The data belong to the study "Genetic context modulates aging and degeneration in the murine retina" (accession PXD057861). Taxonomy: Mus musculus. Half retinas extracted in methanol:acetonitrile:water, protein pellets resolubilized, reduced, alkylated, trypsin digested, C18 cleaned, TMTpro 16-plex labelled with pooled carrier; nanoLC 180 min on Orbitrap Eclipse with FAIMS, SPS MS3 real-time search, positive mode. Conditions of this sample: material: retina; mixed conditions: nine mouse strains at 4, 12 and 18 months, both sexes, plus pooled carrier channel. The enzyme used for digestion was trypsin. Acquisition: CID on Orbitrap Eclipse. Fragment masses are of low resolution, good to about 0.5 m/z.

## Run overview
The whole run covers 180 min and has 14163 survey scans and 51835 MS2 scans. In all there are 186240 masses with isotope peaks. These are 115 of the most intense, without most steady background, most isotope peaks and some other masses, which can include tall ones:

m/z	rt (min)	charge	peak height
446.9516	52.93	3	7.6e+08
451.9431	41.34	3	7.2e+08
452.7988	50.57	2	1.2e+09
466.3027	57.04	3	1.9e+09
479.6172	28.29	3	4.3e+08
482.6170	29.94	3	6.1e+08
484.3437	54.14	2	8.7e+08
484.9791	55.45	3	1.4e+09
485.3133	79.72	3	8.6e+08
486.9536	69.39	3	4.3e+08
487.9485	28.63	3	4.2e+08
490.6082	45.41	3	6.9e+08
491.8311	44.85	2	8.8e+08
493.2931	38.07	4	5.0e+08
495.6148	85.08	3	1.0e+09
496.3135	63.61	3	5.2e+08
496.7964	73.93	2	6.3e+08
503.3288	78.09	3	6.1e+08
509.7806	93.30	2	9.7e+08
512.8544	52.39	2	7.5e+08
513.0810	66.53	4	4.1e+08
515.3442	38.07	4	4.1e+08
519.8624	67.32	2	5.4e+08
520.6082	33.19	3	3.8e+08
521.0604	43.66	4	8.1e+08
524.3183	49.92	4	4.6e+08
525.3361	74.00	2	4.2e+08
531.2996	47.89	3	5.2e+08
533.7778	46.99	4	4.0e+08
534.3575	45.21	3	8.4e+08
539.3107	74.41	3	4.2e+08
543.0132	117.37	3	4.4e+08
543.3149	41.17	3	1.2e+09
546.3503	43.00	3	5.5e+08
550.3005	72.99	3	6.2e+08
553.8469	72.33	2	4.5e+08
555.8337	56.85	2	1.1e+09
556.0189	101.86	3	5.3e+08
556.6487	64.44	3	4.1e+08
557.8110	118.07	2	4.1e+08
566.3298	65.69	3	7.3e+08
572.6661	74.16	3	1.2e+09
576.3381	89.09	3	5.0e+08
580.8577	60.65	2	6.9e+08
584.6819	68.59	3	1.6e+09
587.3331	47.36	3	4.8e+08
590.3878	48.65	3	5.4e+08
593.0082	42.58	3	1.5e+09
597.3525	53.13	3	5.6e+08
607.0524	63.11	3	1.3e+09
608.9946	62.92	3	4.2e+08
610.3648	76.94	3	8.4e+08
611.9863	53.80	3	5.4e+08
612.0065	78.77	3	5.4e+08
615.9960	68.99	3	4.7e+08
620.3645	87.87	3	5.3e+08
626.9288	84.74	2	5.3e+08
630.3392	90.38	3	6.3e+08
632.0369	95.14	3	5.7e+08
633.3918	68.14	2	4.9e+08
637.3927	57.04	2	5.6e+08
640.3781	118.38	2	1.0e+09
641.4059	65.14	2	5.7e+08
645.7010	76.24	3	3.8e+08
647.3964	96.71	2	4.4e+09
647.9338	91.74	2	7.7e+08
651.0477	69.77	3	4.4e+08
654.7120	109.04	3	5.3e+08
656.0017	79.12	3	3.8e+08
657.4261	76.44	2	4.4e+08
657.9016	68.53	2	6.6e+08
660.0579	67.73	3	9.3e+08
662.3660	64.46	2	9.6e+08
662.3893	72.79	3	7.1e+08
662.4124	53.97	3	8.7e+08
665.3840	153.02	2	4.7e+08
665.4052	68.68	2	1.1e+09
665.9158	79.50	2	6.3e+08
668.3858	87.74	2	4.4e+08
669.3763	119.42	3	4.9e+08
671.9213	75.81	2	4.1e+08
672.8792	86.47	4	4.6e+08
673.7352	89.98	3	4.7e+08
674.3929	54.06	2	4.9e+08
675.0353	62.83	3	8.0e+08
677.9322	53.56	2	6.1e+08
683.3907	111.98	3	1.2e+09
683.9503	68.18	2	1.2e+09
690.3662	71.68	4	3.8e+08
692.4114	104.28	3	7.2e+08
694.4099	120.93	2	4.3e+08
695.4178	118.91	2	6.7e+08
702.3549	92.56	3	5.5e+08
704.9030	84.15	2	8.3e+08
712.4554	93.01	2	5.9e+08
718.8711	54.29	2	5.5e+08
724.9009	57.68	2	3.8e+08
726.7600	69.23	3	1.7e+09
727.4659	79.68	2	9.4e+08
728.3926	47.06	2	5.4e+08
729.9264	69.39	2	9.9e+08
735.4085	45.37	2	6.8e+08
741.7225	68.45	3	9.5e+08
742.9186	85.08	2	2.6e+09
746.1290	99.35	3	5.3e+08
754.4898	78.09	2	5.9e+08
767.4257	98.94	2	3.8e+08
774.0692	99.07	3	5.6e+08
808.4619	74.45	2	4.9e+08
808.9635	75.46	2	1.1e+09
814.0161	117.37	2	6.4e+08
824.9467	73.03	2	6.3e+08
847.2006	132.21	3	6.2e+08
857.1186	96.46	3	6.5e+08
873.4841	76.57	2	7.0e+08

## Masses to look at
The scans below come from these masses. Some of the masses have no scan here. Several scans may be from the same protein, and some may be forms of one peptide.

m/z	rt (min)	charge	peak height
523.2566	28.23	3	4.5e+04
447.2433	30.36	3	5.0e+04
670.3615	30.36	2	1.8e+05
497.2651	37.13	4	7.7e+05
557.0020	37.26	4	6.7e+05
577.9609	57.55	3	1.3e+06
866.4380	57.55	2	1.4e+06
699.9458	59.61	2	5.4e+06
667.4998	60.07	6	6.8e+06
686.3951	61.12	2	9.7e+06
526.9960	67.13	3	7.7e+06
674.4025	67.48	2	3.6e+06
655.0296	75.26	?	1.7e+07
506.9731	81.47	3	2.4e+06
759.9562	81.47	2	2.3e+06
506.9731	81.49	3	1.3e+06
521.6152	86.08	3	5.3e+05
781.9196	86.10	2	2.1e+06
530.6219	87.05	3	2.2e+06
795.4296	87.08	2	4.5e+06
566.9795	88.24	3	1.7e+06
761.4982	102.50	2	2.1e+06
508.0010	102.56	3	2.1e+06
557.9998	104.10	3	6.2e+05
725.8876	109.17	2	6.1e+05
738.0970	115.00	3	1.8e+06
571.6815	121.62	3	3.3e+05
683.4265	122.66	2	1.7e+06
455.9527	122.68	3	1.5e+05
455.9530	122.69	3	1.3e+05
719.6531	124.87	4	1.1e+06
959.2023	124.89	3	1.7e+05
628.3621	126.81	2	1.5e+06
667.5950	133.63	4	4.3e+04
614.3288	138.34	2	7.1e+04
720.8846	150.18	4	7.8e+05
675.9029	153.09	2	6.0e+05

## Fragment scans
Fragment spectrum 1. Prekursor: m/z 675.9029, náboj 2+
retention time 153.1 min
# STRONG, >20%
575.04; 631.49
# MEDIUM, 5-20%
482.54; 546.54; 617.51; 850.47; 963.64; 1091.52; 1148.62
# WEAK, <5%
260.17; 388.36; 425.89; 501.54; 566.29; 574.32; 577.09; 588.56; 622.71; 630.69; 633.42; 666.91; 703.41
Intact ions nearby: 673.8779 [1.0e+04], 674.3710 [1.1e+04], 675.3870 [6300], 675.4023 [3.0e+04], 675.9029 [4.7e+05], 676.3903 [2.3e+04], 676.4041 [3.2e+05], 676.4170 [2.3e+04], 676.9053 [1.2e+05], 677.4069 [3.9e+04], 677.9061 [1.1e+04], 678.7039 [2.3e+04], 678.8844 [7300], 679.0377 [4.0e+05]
Top candidate: [TMTpro]-GLLDFLQGLA
Estimated confidence: 99%
Assignments:
260.17  y3
388.36  y4
703.41  b4
850.47  b5
963.64  b6
1091.52  b7
1148.62  b8

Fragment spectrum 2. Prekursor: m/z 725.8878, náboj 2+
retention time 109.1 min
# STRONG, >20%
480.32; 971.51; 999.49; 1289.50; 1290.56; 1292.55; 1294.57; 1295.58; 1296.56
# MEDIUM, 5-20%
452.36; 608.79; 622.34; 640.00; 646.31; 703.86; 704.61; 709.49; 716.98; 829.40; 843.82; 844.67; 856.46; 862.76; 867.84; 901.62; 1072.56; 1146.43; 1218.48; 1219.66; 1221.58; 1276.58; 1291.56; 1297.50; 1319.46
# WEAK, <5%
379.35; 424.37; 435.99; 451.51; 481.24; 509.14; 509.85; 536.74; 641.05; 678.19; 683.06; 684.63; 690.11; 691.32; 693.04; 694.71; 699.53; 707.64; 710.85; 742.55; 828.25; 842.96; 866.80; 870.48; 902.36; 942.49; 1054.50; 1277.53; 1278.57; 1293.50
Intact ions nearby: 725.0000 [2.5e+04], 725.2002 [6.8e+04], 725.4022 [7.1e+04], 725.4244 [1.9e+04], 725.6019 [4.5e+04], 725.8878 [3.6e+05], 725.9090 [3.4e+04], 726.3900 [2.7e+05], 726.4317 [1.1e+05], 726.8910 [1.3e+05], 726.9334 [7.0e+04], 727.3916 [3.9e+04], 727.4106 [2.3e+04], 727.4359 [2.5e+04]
Top candidate: [TMTpro]-FGISFDTFGR
Estimated confidence: 99%
Assignments:
379.35  y3
480.32  y4
829.40  y7
942.49  y8
999.49  y9
452.36  b1
622.34  b3
709.49  b4
856.46  b5
971.51  b6
1072.56  b7
1219.66  b8
1276.58  b9
1054.50  b7-H2O
424.37  a1
716.98  precursor-H2O++
1277.53  b9 isotope

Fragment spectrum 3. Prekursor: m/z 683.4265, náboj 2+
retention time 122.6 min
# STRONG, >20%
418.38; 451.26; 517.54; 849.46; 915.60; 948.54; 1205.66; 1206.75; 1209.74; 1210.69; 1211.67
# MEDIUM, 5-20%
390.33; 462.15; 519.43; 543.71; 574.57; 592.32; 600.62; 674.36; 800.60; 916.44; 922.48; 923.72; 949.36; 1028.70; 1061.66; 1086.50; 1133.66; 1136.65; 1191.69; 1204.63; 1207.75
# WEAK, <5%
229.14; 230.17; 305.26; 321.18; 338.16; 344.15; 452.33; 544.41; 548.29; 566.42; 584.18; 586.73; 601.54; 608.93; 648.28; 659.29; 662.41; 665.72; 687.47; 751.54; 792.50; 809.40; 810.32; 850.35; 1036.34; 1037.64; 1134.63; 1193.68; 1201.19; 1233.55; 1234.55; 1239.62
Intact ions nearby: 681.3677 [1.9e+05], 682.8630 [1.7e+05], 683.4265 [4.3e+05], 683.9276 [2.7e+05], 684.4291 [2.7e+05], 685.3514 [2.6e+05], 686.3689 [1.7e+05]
Top candidate: [TMTpro]-LVGLLDLYR
Estimated confidence: 99%
Assignments:
338.16  y2
451.26  y3
566.42  y4
792.50  y6
849.46  y7
948.54  y8
418.38  b1
517.54  b2
574.57  b3
687.47  b4
800.60  b5
915.60  b6
1028.70  b7
1191.69  b8
321.18  y2-NH3
548.29  y4-H2O
662.41  y5-NH3
390.33  a1
674.36  precursor-H2O++
452.33  y3 isotope
850.35  y7 isotope
916.44  b6 isotope
949.36  y8 isotope

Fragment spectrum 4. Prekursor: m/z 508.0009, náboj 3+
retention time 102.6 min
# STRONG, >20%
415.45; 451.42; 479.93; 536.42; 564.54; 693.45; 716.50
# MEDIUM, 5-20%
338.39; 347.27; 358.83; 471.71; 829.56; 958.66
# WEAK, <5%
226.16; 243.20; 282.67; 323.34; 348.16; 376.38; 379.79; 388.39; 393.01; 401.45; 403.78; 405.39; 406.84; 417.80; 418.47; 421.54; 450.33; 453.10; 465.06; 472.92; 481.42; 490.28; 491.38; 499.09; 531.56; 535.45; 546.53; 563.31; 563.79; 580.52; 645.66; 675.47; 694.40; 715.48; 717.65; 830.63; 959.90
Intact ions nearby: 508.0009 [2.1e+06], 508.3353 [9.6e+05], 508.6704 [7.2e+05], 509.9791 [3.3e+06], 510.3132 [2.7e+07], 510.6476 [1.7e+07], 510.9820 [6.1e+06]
Top candidate: [TMTpro]-LINAIELK[TMTpro]
Estimated confidence: 99%
Assignments:
451.42  y1
564.54  y2
282.67  y2++
693.45  y3
347.27  y3++
403.78  y4++
716.50  b4
358.83  b4++
829.56  b5
415.45  b5++
958.66  b6
479.93  b6++
536.42  b7++
675.47  y3-H2O
694.40  y3 isotope
717.65  b4 isotope
830.63  b5 isotope

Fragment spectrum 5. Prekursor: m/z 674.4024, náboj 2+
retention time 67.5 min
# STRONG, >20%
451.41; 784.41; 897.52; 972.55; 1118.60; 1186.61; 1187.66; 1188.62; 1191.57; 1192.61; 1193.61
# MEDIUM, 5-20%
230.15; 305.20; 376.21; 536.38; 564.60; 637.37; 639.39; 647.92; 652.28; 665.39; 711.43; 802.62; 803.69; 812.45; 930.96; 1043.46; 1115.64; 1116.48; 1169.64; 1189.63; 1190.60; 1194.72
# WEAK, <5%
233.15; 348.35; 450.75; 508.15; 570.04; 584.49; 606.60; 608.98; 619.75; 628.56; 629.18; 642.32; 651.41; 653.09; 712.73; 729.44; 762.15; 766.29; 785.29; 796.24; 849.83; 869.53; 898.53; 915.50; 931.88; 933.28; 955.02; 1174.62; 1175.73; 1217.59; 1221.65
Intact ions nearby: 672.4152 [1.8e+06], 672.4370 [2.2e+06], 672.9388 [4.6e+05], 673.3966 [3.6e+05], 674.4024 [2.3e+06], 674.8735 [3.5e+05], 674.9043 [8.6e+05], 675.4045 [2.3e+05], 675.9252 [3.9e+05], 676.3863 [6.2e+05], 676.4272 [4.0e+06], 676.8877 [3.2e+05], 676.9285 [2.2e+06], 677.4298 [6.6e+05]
Top candidate: [TMTpro]-AGMFVSK[TMTpro]
Estimated confidence: 60%
Assignments:
451.41  y1
637.37  y3
784.41  y4
915.50  y5
972.55  y6
376.21  b1
564.60  b3
711.43  b4
897.52  b6
348.35  a1
536.38  a3
869.53  a6
665.39  precursor-H2O++
785.29  y4 isotope

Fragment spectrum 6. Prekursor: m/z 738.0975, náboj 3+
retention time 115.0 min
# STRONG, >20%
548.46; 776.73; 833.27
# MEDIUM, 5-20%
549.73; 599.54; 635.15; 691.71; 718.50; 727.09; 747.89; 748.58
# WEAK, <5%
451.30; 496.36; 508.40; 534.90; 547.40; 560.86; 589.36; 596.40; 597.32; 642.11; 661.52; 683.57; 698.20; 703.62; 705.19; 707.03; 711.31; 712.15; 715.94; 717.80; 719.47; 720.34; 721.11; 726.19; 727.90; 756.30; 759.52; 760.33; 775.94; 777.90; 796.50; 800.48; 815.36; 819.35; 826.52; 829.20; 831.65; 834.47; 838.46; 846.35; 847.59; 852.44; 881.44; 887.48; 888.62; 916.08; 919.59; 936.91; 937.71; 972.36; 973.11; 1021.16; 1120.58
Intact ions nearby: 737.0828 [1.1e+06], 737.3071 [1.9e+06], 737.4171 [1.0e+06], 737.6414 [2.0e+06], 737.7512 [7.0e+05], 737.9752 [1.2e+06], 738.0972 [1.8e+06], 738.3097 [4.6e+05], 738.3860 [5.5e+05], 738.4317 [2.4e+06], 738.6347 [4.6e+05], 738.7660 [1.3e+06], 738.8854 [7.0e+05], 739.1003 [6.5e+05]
Top candidate: [TMTpro]-TEAVFSEEALIGIPK[TMTpro]
Estimated confidence: 99%
Assignments:
451.30  y1
548.46  y2
661.52  y3
718.50  y4
508.40  y7++
599.54  b8++
635.15  b9++
691.71  b10++
747.89  b11++
776.73  b12++
833.27  b13++
719.47  y4 isotope

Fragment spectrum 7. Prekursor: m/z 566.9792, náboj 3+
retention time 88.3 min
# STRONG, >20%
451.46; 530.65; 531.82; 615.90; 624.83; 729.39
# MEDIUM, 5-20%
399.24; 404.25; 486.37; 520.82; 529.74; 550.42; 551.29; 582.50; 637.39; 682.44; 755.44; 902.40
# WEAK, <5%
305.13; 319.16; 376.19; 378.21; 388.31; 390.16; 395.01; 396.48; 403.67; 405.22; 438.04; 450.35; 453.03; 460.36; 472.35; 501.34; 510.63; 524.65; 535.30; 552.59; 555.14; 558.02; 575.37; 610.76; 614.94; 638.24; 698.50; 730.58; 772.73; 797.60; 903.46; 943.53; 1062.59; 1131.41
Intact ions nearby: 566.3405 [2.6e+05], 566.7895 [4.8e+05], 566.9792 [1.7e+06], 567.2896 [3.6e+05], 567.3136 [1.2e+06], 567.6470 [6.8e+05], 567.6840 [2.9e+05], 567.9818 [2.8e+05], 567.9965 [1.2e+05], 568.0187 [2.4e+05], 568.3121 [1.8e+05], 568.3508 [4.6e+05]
Top candidate: [TMTpro]-VMYGFC[Carbamidomethyl]SVK[TMTpro]
Estimated confidence: 99%
Assignments:
550.42  y2
637.39  y3
399.24  y4++
582.50  y7++
404.25  b1
535.30  b2
755.44  b4
902.40  b5
575.37  b7++
624.83  b8++
615.90  b8-H2O++
376.19  a1
451.46  y1 or b5++
405.22  b1 isotope
638.24  y3 isotope
903.46  b5 isotope

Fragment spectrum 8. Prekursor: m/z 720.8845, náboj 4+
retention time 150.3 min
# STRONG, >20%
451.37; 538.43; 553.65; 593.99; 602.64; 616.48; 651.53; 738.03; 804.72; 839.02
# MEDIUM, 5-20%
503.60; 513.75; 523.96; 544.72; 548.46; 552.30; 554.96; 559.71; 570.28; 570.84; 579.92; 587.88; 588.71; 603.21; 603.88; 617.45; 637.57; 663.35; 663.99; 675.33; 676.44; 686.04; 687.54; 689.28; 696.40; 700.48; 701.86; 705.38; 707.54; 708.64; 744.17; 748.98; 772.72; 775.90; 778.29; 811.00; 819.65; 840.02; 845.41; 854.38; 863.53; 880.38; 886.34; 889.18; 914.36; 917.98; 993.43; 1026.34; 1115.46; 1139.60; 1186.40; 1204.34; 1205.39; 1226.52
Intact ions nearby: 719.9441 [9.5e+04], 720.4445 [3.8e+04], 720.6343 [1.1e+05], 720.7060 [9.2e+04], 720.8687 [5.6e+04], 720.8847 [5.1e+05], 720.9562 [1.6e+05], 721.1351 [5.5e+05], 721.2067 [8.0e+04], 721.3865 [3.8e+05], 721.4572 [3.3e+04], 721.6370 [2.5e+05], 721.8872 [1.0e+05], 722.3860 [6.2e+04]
Top candidate: [TMTpro]-TWT[Phospho]LC[Carbamidomethyl]GTPEYLAPEIILSK[TMTpro]
Estimated confidence: 55%
Other possibilities: [TMTpro]-T[Phospho]WTLC[Carbamidomethyl]GTPEYLAPEIILSK[TMTpro] (confidence 20%); [TMTpro]-TWTLC[Carbamidomethyl]GT[Phospho]PEYLAPEIILSK[TMTpro] (confidence 20%)
Localization is not certain.
Assignments (best match):
451.37  y1
538.43  y2
651.53  y3
839.02  y12++
917.98  y14++
886.34  b4
1115.46  b16++
675.33  b3-H3PO4
889.18  b13-H3PO4++

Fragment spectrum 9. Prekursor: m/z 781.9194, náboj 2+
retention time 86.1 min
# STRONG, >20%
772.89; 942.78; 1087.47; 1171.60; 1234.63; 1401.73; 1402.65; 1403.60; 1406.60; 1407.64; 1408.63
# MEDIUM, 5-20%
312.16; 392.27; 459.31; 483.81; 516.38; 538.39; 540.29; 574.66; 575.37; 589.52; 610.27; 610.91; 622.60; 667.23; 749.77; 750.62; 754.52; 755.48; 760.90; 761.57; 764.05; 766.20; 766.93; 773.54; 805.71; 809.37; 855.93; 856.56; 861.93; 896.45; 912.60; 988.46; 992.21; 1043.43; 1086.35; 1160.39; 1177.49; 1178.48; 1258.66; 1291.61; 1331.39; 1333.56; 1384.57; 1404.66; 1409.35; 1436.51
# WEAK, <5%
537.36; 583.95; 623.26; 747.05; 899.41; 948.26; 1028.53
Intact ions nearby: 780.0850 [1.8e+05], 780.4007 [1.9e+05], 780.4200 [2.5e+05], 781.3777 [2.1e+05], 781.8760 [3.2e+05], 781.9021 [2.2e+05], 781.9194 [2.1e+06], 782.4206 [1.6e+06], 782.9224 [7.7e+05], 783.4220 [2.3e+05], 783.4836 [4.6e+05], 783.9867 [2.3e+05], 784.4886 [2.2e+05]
Top candidate: [TMTpro]-SQFSYAVFGPR
Estimated confidence: 99%
Assignments:
575.37  y5
809.37  y7
896.45  y8
1043.43  y9
1171.60  y10
392.27  b1
667.23  b3
988.46  b6
1087.47  b7
1234.63  b8
1291.61  b9
312.16  y3-NH3
899.41  b5-H2O
772.89  precursor-H2O++

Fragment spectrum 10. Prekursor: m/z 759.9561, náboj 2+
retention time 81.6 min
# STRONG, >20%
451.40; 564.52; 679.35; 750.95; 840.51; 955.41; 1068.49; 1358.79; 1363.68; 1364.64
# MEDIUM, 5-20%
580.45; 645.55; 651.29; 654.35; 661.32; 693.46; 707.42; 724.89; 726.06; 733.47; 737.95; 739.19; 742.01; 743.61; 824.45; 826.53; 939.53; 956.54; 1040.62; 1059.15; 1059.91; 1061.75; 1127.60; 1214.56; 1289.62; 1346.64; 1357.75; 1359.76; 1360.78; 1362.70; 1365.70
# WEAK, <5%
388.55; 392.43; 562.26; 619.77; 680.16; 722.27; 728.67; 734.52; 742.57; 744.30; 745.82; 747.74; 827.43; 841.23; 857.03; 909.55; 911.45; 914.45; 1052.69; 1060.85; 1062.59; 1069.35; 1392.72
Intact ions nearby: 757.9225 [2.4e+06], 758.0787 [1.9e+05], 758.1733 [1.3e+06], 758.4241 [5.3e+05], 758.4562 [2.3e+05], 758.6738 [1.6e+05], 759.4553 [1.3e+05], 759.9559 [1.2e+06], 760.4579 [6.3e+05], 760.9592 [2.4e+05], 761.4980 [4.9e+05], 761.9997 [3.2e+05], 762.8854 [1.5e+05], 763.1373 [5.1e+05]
Top candidate: [TMTpro]-SSTVFELK[TMTpro]
Estimated confidence: 99%
Assignments:
451.40  y1
693.46  y3
840.51  y4
939.53  y5
1040.62  y6
1127.60  y7
392.43  b1
580.45  b3
679.35  b4
826.53  b5
955.41  b6
1068.49  b7
562.26  b3-H2O
661.32  b4-H2O
564.52  y2 or y7++
750.95  precursor-H2O++
680.16  b4 isotope
827.43  b5 isotope
956.54  b6 isotope
1069.35  b7 isotope

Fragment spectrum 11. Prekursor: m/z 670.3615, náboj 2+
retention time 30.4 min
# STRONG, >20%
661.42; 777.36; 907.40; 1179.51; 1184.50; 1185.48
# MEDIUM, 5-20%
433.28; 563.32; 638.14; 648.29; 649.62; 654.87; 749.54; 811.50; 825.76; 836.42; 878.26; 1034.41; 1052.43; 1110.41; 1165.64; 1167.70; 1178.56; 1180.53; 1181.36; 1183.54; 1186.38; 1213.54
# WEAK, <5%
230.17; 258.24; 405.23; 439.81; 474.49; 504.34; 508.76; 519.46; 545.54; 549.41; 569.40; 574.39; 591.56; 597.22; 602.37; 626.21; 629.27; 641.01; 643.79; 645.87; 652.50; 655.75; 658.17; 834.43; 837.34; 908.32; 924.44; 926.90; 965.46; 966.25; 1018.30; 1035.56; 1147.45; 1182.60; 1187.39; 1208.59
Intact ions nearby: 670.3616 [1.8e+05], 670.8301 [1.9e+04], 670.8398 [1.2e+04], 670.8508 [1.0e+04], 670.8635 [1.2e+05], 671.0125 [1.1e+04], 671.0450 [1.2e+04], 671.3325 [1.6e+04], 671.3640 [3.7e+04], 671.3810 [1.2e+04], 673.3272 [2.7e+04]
Top candidate: [TMTpro]-QASGETSSLR
Estimated confidence: 99%
Assignments:
836.42  y8
907.40  y9
433.28  b1
504.34  b2
648.29  b4
777.36  b5
965.46  b7
1052.43  b8
1165.64  b9
574.39  b3-NH3
1034.41  b8-H2O
405.23  a1
563.32  y5 or a3
661.42  precursor-H2O++
837.34  y8 isotope
908.32  y9 isotope

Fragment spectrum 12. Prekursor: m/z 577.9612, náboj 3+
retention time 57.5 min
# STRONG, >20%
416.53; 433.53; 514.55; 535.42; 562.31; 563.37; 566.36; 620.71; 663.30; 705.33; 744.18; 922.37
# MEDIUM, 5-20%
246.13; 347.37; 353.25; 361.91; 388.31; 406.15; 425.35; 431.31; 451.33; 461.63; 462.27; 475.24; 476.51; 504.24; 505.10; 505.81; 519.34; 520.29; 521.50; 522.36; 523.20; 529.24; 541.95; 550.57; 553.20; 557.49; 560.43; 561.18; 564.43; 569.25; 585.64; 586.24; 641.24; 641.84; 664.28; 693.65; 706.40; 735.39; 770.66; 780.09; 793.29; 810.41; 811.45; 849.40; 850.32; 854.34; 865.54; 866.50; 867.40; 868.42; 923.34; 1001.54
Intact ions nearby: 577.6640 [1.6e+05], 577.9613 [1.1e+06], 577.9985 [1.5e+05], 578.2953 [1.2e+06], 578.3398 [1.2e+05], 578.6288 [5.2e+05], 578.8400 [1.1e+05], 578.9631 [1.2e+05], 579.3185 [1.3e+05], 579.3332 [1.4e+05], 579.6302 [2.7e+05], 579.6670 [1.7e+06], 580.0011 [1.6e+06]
Top candidate: [TMTpro]-TLGEC[Carbamidomethyl]GFTSQTAR
Estimated confidence: 99%
Assignments:
246.13  y2
347.37  y3
475.24  y4
562.31  y5
663.30  y6
810.41  y7
867.40  y8
514.55  y9++
519.34  b2
705.33  b4
865.54  b5
922.37  b6
461.63  b6++
535.42  b7++
693.65  b10++
744.18  b11++
793.29  y7-NH3
406.15  b1 or y7++
563.37  y5 isotope
664.28  y6 isotope
706.40  b4 isotope
866.50  b5 isotope
923.34  b6 isotope

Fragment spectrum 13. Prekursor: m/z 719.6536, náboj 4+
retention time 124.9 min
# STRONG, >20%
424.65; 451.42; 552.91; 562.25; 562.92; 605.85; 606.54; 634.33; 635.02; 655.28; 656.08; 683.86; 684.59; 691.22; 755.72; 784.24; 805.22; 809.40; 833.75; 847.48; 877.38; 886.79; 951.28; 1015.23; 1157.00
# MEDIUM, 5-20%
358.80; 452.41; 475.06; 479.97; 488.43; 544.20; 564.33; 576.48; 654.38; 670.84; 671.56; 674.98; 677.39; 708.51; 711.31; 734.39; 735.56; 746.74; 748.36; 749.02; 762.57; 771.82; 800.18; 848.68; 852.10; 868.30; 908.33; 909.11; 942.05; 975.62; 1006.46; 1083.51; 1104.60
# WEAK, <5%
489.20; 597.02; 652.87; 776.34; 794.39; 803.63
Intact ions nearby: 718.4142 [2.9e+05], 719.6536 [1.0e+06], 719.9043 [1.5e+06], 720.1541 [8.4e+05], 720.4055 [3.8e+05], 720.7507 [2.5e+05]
Top candidate: [TMTpro]-AVTTGLQEYVEAVSFQHFIK[TMTpro]
Estimated confidence: 99%
Assignments:
451.42  y1
564.33  y2
711.31  y3
605.85  y7++
755.72  y10++
805.22  y11++
886.79  y12++
951.28  y13++
1015.23  y14++
576.48  b3
677.39  b4
734.39  b5
847.48  b6
975.62  b7
1104.60  b8
683.86  b10++
748.36  b11++
784.24  b12++
833.75  b13++
877.38  b14++
1157.00  b18++
674.98  b10-H2O++
452.41  y1 isotope
735.56  b5 isotope

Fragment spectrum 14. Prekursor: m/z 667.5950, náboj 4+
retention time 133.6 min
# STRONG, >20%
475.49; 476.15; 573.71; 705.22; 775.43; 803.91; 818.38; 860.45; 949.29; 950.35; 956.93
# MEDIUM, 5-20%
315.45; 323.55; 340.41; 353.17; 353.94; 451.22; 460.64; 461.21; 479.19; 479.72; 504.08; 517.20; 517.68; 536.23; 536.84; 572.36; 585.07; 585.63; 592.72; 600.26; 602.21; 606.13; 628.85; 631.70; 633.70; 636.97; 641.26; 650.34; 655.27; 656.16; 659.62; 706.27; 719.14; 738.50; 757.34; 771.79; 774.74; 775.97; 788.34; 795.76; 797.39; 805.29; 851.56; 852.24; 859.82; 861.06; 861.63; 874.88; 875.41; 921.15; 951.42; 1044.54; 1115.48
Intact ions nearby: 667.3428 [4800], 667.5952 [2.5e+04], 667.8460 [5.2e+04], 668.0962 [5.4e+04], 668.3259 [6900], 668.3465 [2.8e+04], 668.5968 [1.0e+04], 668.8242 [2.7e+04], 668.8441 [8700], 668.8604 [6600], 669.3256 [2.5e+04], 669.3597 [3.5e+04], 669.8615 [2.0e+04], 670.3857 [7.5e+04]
Top candidate: [TMTpro]-PGLGQYLC[Carbamidomethyl]NQLGLPFPC[Carbamidomethyl]LC[Carbamidomethyl]R
Estimated confidence: 90%
Assignments:
705.22  y5
353.17  y5++
852.24  y6
949.29  y7
475.49  y7++
818.38  y13++
874.88  y14++
572.36  b3
757.34  b5
774.74  b11++
803.91  b12++
859.82  b13++

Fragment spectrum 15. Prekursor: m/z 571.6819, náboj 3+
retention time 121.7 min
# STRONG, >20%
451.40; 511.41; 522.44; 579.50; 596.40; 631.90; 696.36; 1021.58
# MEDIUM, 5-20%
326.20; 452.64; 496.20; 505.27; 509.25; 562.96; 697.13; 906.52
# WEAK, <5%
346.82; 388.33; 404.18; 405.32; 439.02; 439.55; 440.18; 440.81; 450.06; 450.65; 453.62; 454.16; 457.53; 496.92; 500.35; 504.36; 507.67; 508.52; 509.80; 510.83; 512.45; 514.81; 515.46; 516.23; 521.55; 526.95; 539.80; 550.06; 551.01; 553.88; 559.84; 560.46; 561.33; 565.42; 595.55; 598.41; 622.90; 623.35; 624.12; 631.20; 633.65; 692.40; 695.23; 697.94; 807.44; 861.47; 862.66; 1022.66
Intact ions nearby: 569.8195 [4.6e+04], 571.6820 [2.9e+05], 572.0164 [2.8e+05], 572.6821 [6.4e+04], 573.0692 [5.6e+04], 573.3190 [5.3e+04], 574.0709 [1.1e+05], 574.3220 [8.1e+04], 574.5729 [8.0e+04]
Top candidate: [TMTpro]-FIMPLDLGAK[TMTpro]
Estimated confidence: 99%
Assignments:
451.40  y1
522.44  y2
579.50  y3
692.40  y4
807.44  y5
565.42  b2
696.36  b3
906.52  b5
1021.58  b6
511.41  b6++
596.40  b8++
504.36  y2-H2O
1022.66  b6 isotope

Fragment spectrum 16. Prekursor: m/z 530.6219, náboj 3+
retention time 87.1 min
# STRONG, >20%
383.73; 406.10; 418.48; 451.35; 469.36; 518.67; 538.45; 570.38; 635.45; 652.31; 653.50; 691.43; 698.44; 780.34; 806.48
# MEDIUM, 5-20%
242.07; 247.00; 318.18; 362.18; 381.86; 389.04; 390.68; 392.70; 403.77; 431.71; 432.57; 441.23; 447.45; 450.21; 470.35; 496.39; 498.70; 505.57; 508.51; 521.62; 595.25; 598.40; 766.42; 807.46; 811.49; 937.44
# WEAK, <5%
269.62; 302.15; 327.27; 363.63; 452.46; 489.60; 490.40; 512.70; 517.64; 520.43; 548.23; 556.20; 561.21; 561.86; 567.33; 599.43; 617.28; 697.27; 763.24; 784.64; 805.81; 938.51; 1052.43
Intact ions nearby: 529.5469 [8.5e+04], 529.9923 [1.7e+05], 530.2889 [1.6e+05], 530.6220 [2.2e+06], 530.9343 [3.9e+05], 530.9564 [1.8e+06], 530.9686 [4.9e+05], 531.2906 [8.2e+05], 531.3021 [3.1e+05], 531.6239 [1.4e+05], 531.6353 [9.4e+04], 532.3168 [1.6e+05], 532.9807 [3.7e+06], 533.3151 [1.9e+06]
Top candidate: [TMTpro]-ISWDMDSK[TMTpro]
Estimated confidence: 99%
Assignments:
451.35  y1
538.45  y2
653.50  y3
327.27  y3++
392.70  y4++
450.21  y5++
418.48  b1
691.43  b3
806.48  b4
403.77  b4++
937.44  b5
469.36  b5++
570.38  b7++
520.43  y2-H2O
635.45  y3-H2O
452.46  y1 isotope
807.46  b4 isotope
938.51  b5 isotope

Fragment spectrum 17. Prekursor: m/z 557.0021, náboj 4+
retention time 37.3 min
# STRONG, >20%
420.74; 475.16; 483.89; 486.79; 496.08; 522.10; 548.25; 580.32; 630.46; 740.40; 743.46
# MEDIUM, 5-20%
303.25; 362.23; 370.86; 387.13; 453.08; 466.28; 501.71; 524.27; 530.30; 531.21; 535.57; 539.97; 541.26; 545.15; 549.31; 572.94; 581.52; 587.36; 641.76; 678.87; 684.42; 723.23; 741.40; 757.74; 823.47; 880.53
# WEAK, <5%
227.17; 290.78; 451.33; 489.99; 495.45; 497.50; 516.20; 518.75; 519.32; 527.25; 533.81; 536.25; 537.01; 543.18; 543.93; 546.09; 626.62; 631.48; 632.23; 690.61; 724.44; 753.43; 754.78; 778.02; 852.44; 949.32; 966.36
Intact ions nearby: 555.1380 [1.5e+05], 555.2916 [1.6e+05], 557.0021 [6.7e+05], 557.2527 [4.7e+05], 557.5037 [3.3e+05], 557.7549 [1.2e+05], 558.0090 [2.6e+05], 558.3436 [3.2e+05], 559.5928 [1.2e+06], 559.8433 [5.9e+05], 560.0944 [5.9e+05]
Top candidate: [TMTpro]-EHYHC[Carbamidomethyl]LDPEC[Carbamidomethyl]NYQR
Estimated confidence: 99%
Assignments:
303.25  y2
466.28  y3
580.32  y4
740.40  y5
370.86  y5++
966.36  y7
483.89  y7++
541.26  y8++
630.46  b7++
420.74  b7+++
453.08  b8+++
743.46  b9++
496.08  b9+++
823.47  b10++
880.53  b11++
587.36  b11+++
641.76  b12+++
684.42  b13+++
741.40  y5 isotope

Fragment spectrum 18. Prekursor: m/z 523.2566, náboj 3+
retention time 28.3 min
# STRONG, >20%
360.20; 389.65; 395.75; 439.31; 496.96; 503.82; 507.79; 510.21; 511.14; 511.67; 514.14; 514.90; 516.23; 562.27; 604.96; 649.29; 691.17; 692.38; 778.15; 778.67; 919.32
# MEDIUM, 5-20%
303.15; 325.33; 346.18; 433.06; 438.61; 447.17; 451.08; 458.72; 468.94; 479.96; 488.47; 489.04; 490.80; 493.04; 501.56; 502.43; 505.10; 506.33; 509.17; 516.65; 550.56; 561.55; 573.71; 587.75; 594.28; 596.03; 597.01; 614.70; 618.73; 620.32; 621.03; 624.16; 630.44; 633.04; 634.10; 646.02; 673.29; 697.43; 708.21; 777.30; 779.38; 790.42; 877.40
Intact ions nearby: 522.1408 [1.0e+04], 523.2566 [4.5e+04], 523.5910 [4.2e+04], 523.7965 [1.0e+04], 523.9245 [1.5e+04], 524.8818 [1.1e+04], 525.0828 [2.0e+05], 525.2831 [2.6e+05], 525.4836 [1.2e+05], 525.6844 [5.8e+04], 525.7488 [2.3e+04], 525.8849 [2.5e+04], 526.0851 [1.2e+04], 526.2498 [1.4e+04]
Top candidate: [TMTpro]-SAVESGQADDER
Estimated confidence: 85%
Assignments:
604.96  y5
395.75  y7++
439.31  y8++
503.82  y9++
562.27  b3
691.17  b4
778.15  b5
697.43  b11++
673.29  b4-H2O

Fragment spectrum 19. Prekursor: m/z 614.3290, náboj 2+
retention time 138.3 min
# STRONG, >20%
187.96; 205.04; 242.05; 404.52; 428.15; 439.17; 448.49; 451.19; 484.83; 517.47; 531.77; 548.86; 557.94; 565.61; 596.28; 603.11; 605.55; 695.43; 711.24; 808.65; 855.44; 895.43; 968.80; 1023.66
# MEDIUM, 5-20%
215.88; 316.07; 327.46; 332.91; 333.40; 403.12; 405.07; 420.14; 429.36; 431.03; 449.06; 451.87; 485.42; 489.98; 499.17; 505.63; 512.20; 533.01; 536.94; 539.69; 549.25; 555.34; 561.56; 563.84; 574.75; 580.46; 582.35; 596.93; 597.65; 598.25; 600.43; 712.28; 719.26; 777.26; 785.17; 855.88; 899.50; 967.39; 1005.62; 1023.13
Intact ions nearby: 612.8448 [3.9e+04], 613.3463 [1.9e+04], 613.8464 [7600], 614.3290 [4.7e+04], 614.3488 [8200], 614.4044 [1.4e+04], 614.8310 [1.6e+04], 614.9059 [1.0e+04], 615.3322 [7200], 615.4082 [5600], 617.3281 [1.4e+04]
Top candidate: [TMTpro]-GFWLSQW
Estimated confidence: 98%
Assignments:
205.04  y1
332.91  y2
420.14  y3
719.26  y5
695.43  b3
808.65  b4
895.43  b5
1023.66  b6
316.07  y2-NH3
403.12  y3-NH3
1005.62  b6-H2O
605.55  precursor-H2O++

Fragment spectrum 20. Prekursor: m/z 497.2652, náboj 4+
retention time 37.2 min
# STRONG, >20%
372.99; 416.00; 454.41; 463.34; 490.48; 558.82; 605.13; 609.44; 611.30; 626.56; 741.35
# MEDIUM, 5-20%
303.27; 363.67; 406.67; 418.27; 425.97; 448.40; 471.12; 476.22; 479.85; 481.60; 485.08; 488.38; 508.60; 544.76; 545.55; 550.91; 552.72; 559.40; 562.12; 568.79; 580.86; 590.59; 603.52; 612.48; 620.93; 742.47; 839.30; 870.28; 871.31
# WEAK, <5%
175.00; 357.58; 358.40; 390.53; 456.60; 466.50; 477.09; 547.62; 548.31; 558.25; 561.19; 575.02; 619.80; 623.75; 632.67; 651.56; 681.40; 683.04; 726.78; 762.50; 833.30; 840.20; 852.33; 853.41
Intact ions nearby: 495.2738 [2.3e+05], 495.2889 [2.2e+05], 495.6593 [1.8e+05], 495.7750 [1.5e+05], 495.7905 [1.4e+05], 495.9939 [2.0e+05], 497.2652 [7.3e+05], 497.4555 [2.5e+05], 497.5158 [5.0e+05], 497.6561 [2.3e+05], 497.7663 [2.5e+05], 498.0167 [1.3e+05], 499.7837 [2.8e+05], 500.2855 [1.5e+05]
Top candidate: [TMTpro]-LK[TMTpro]EHEDYC[Carbamidomethyl]GAR
Estimated confidence: 99%
Assignments:
303.27  y3
463.34  y4
626.56  y5
741.35  y6
870.28  y7
568.79  y9++
418.27  b1
425.97  b2++
490.48  b3++
558.82  b4++
416.00  b5+++
454.41  b6+++
762.50  b7++
562.12  b8+++
742.47  y6 isotope

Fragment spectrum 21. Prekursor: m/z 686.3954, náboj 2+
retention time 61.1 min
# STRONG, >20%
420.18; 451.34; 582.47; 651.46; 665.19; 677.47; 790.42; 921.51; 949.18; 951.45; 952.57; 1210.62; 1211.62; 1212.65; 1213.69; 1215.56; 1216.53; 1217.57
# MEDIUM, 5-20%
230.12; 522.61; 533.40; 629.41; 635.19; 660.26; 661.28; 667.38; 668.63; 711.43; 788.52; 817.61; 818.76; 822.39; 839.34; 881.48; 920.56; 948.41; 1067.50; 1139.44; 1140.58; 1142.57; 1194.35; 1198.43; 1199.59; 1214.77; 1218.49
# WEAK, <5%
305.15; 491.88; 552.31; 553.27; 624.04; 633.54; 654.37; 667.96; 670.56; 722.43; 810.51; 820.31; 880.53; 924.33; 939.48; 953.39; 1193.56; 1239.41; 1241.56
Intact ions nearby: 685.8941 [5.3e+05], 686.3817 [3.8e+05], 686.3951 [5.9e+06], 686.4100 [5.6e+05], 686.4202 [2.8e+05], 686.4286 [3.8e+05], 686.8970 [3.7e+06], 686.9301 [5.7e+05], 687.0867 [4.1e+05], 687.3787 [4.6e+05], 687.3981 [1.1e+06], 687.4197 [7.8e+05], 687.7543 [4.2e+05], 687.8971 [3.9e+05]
Top candidate: [TMTpro]-DAAVEMK[TMTpro]
Estimated confidence: 99%
Assignments:
451.34  y1
582.47  y2
711.43  y3
810.51  y4
881.48  y5
952.57  y6
420.18  b1
661.28  b4
790.42  b5
921.51  b6
677.47  precursor-H2O++
953.39  y6 isotope

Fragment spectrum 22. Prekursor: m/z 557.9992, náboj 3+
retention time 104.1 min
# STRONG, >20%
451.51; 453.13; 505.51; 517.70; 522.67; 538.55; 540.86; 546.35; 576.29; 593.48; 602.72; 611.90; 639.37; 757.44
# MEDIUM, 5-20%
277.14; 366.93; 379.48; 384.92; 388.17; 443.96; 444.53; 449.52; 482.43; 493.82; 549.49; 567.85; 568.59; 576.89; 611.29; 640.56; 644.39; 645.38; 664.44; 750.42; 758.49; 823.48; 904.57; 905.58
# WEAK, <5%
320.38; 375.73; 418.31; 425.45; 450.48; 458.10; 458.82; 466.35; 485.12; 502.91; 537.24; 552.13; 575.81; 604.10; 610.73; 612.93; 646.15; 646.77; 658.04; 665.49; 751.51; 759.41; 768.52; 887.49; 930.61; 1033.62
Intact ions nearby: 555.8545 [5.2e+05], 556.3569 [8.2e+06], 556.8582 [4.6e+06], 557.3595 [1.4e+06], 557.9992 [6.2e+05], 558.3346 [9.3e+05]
Top candidate: [TMTpro]-LPELFETSK[TMTpro]
Estimated confidence: 99%
Assignments:
451.51  y1
538.55  y2
639.37  y3
768.52  y4
384.92  y4++
418.31  b1
644.39  b3
757.44  b4
904.57  b5
453.13  b5++
1033.62  b6
517.70  b6++
567.85  b7++
750.42  y4-H2O
443.96  b5-H2O++
640.56  y3 isotope
751.51  y4-H2O isotope
758.49  b4 isotope

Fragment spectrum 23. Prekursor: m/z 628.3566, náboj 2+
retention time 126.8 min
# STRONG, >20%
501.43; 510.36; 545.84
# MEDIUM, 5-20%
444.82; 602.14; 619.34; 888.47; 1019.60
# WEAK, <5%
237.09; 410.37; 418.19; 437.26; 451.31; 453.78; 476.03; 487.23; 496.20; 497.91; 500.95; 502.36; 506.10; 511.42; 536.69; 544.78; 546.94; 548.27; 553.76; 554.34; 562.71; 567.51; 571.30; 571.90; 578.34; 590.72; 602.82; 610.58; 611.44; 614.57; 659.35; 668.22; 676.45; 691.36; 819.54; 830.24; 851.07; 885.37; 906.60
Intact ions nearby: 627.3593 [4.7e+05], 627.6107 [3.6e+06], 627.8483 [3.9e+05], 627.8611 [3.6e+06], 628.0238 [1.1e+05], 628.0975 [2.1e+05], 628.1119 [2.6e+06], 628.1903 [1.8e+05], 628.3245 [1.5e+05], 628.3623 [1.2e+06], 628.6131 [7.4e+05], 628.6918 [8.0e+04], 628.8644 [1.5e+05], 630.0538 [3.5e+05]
Top candidate: [TMTpro]-LC[Carbamidomethyl]LQSIAF
Estimated confidence: 90%
Assignments:
237.09  y2
819.54  b4
906.60  b5
1019.60  b6
548.27  y5-NH3
888.47  b5-H2O
619.34  precursor-H2O++

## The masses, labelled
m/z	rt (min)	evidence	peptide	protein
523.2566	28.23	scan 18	[TMTpro]-SAVESGQADDER	Igbp1 (or a close relative)
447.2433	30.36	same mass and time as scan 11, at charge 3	[TMTpro]-QASGETSSLR	Casz1
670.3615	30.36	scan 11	[TMTpro]-QASGETSSLR	Casz1
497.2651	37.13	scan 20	[TMTpro]-LK[TMTpro]EHEDYC[Carbamidomethyl]GAR	Trafd1
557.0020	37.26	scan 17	[TMTpro]-EHYHC[Carbamidomethyl]LDPEC[Carbamidomethyl]NYQR	Casz1
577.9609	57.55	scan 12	[TMTpro]-TLGEC[Carbamidomethyl]GFTSQTAR	Elob
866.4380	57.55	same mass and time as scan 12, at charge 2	[TMTpro]-TLGEC[Carbamidomethyl]GFTSQTAR	Elob
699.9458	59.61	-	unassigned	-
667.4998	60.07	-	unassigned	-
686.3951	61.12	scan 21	[TMTpro]-DAAVEMK[TMTpro]	Dbn1
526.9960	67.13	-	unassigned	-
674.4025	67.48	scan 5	[TMTpro]-AGMFVSK[TMTpro] (uncertain)	Mars1, if the peptide is right
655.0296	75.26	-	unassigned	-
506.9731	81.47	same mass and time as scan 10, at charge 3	[TMTpro]-SSTVFELK[TMTpro]	Elob
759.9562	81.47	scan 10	[TMTpro]-SSTVFELK[TMTpro]	Elob
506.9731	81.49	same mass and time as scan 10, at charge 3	[TMTpro]-SSTVFELK[TMTpro]	Elob
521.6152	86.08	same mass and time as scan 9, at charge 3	[TMTpro]-SQFSYAVFGPR	Igsf8
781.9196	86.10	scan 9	[TMTpro]-SQFSYAVFGPR	Igsf8
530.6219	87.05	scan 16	[TMTpro]-ISWDMDSK[TMTpro]	Phyhipl
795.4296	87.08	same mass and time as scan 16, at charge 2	[TMTpro]-ISWDMDSK[TMTpro]	Phyhipl
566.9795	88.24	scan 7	[TMTpro]-VMYGFC[Carbamidomethyl]SVK[TMTpro]	Dbn1
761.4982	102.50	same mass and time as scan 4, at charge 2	[TMTpro]-LINAIELK[TMTpro]	Mars1
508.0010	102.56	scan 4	[TMTpro]-LINAIELK[TMTpro]	Mars1
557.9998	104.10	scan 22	[TMTpro]-LPELFETSK[TMTpro]	Igbp1
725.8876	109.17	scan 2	[TMTpro]-FGISFDTFGR	Mars1
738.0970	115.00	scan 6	[TMTpro]-TEAVFSEEALIGIPK[TMTpro]	Mecr
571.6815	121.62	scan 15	[TMTpro]-FIMPLDLGAK[TMTpro]	D2hgdh
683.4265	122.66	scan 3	[TMTpro]-LVGLLDLYR	Esrrb
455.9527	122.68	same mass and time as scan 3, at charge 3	[TMTpro]-LVGLLDLYR	Esrrb
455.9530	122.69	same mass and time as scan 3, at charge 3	[TMTpro]-LVGLLDLYR	Esrrb
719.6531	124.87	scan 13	[TMTpro]-AVTTGLQEYVEAVSFQHFIK[TMTpro]	Tsnax
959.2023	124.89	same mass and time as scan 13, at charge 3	[TMTpro]-AVTTGLQEYVEAVSFQHFIK[TMTpro]	Tsnax
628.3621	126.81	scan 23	[TMTpro]-LC[Carbamidomethyl]LQSIAF	Tmem33
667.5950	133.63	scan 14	[TMTpro]-PGLGQYLC[Carbamidomethyl]NQLGLPFPC[Carbamidomethyl]LC[Carbamidomethyl]R	Pdxdc1
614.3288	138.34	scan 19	[TMTpro]-GFWLSQW	Mecr
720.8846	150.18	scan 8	[TMTpro]-TWT[Phospho]LC[Carbamidomethyl]GTPEYLAPEIILSK[TMTpro] (site uncertain)	Prkaca (or a close relative)
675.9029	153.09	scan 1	[TMTpro]-GLLDFLQGLA	Abhd14b

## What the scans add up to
- Scans 2 and 4: 2 peptides of Methionine--tRNA ligase, cytoplasmic (Mars1, Q68FL6). These scans cover residues 349-358 and 426-433 of its 902 residues. Scan 5 may belong here too.
- Scans 6 and 19: 2 peptides of Enoyl-[acyl-carrier-protein] reductase, mitochondrial (Mecr, Q9DCS3). These scans cover residues 140-154 and 309-315 of its 373 residues.
- Scans 7 and 21: 2 peptides of Drebrin (Dbn1, Q9QXS6). These scans cover residues 63-71 and 167-173 of its 706 residues.
- Scans 10 and 12: 2 peptides of Elongin-B (Elob, P62869). These scans cover residues 21-28 and 56-68 of its 118 residues.
- Scans 11 and 17: 2 peptides of Zinc finger protein castor homolog 1 (Casz1, Q9CWL2). These scans cover residues 165-174 and 487-500 of its 1761 residues.
- Scans 18 and 22: 2 peptides of Immunoglobulin-binding protein 1 (Igbp1, Q61249). These scans cover residues 13-21 and 178-189 of its 340 residues. 1 of the peptides could also come from a close relative.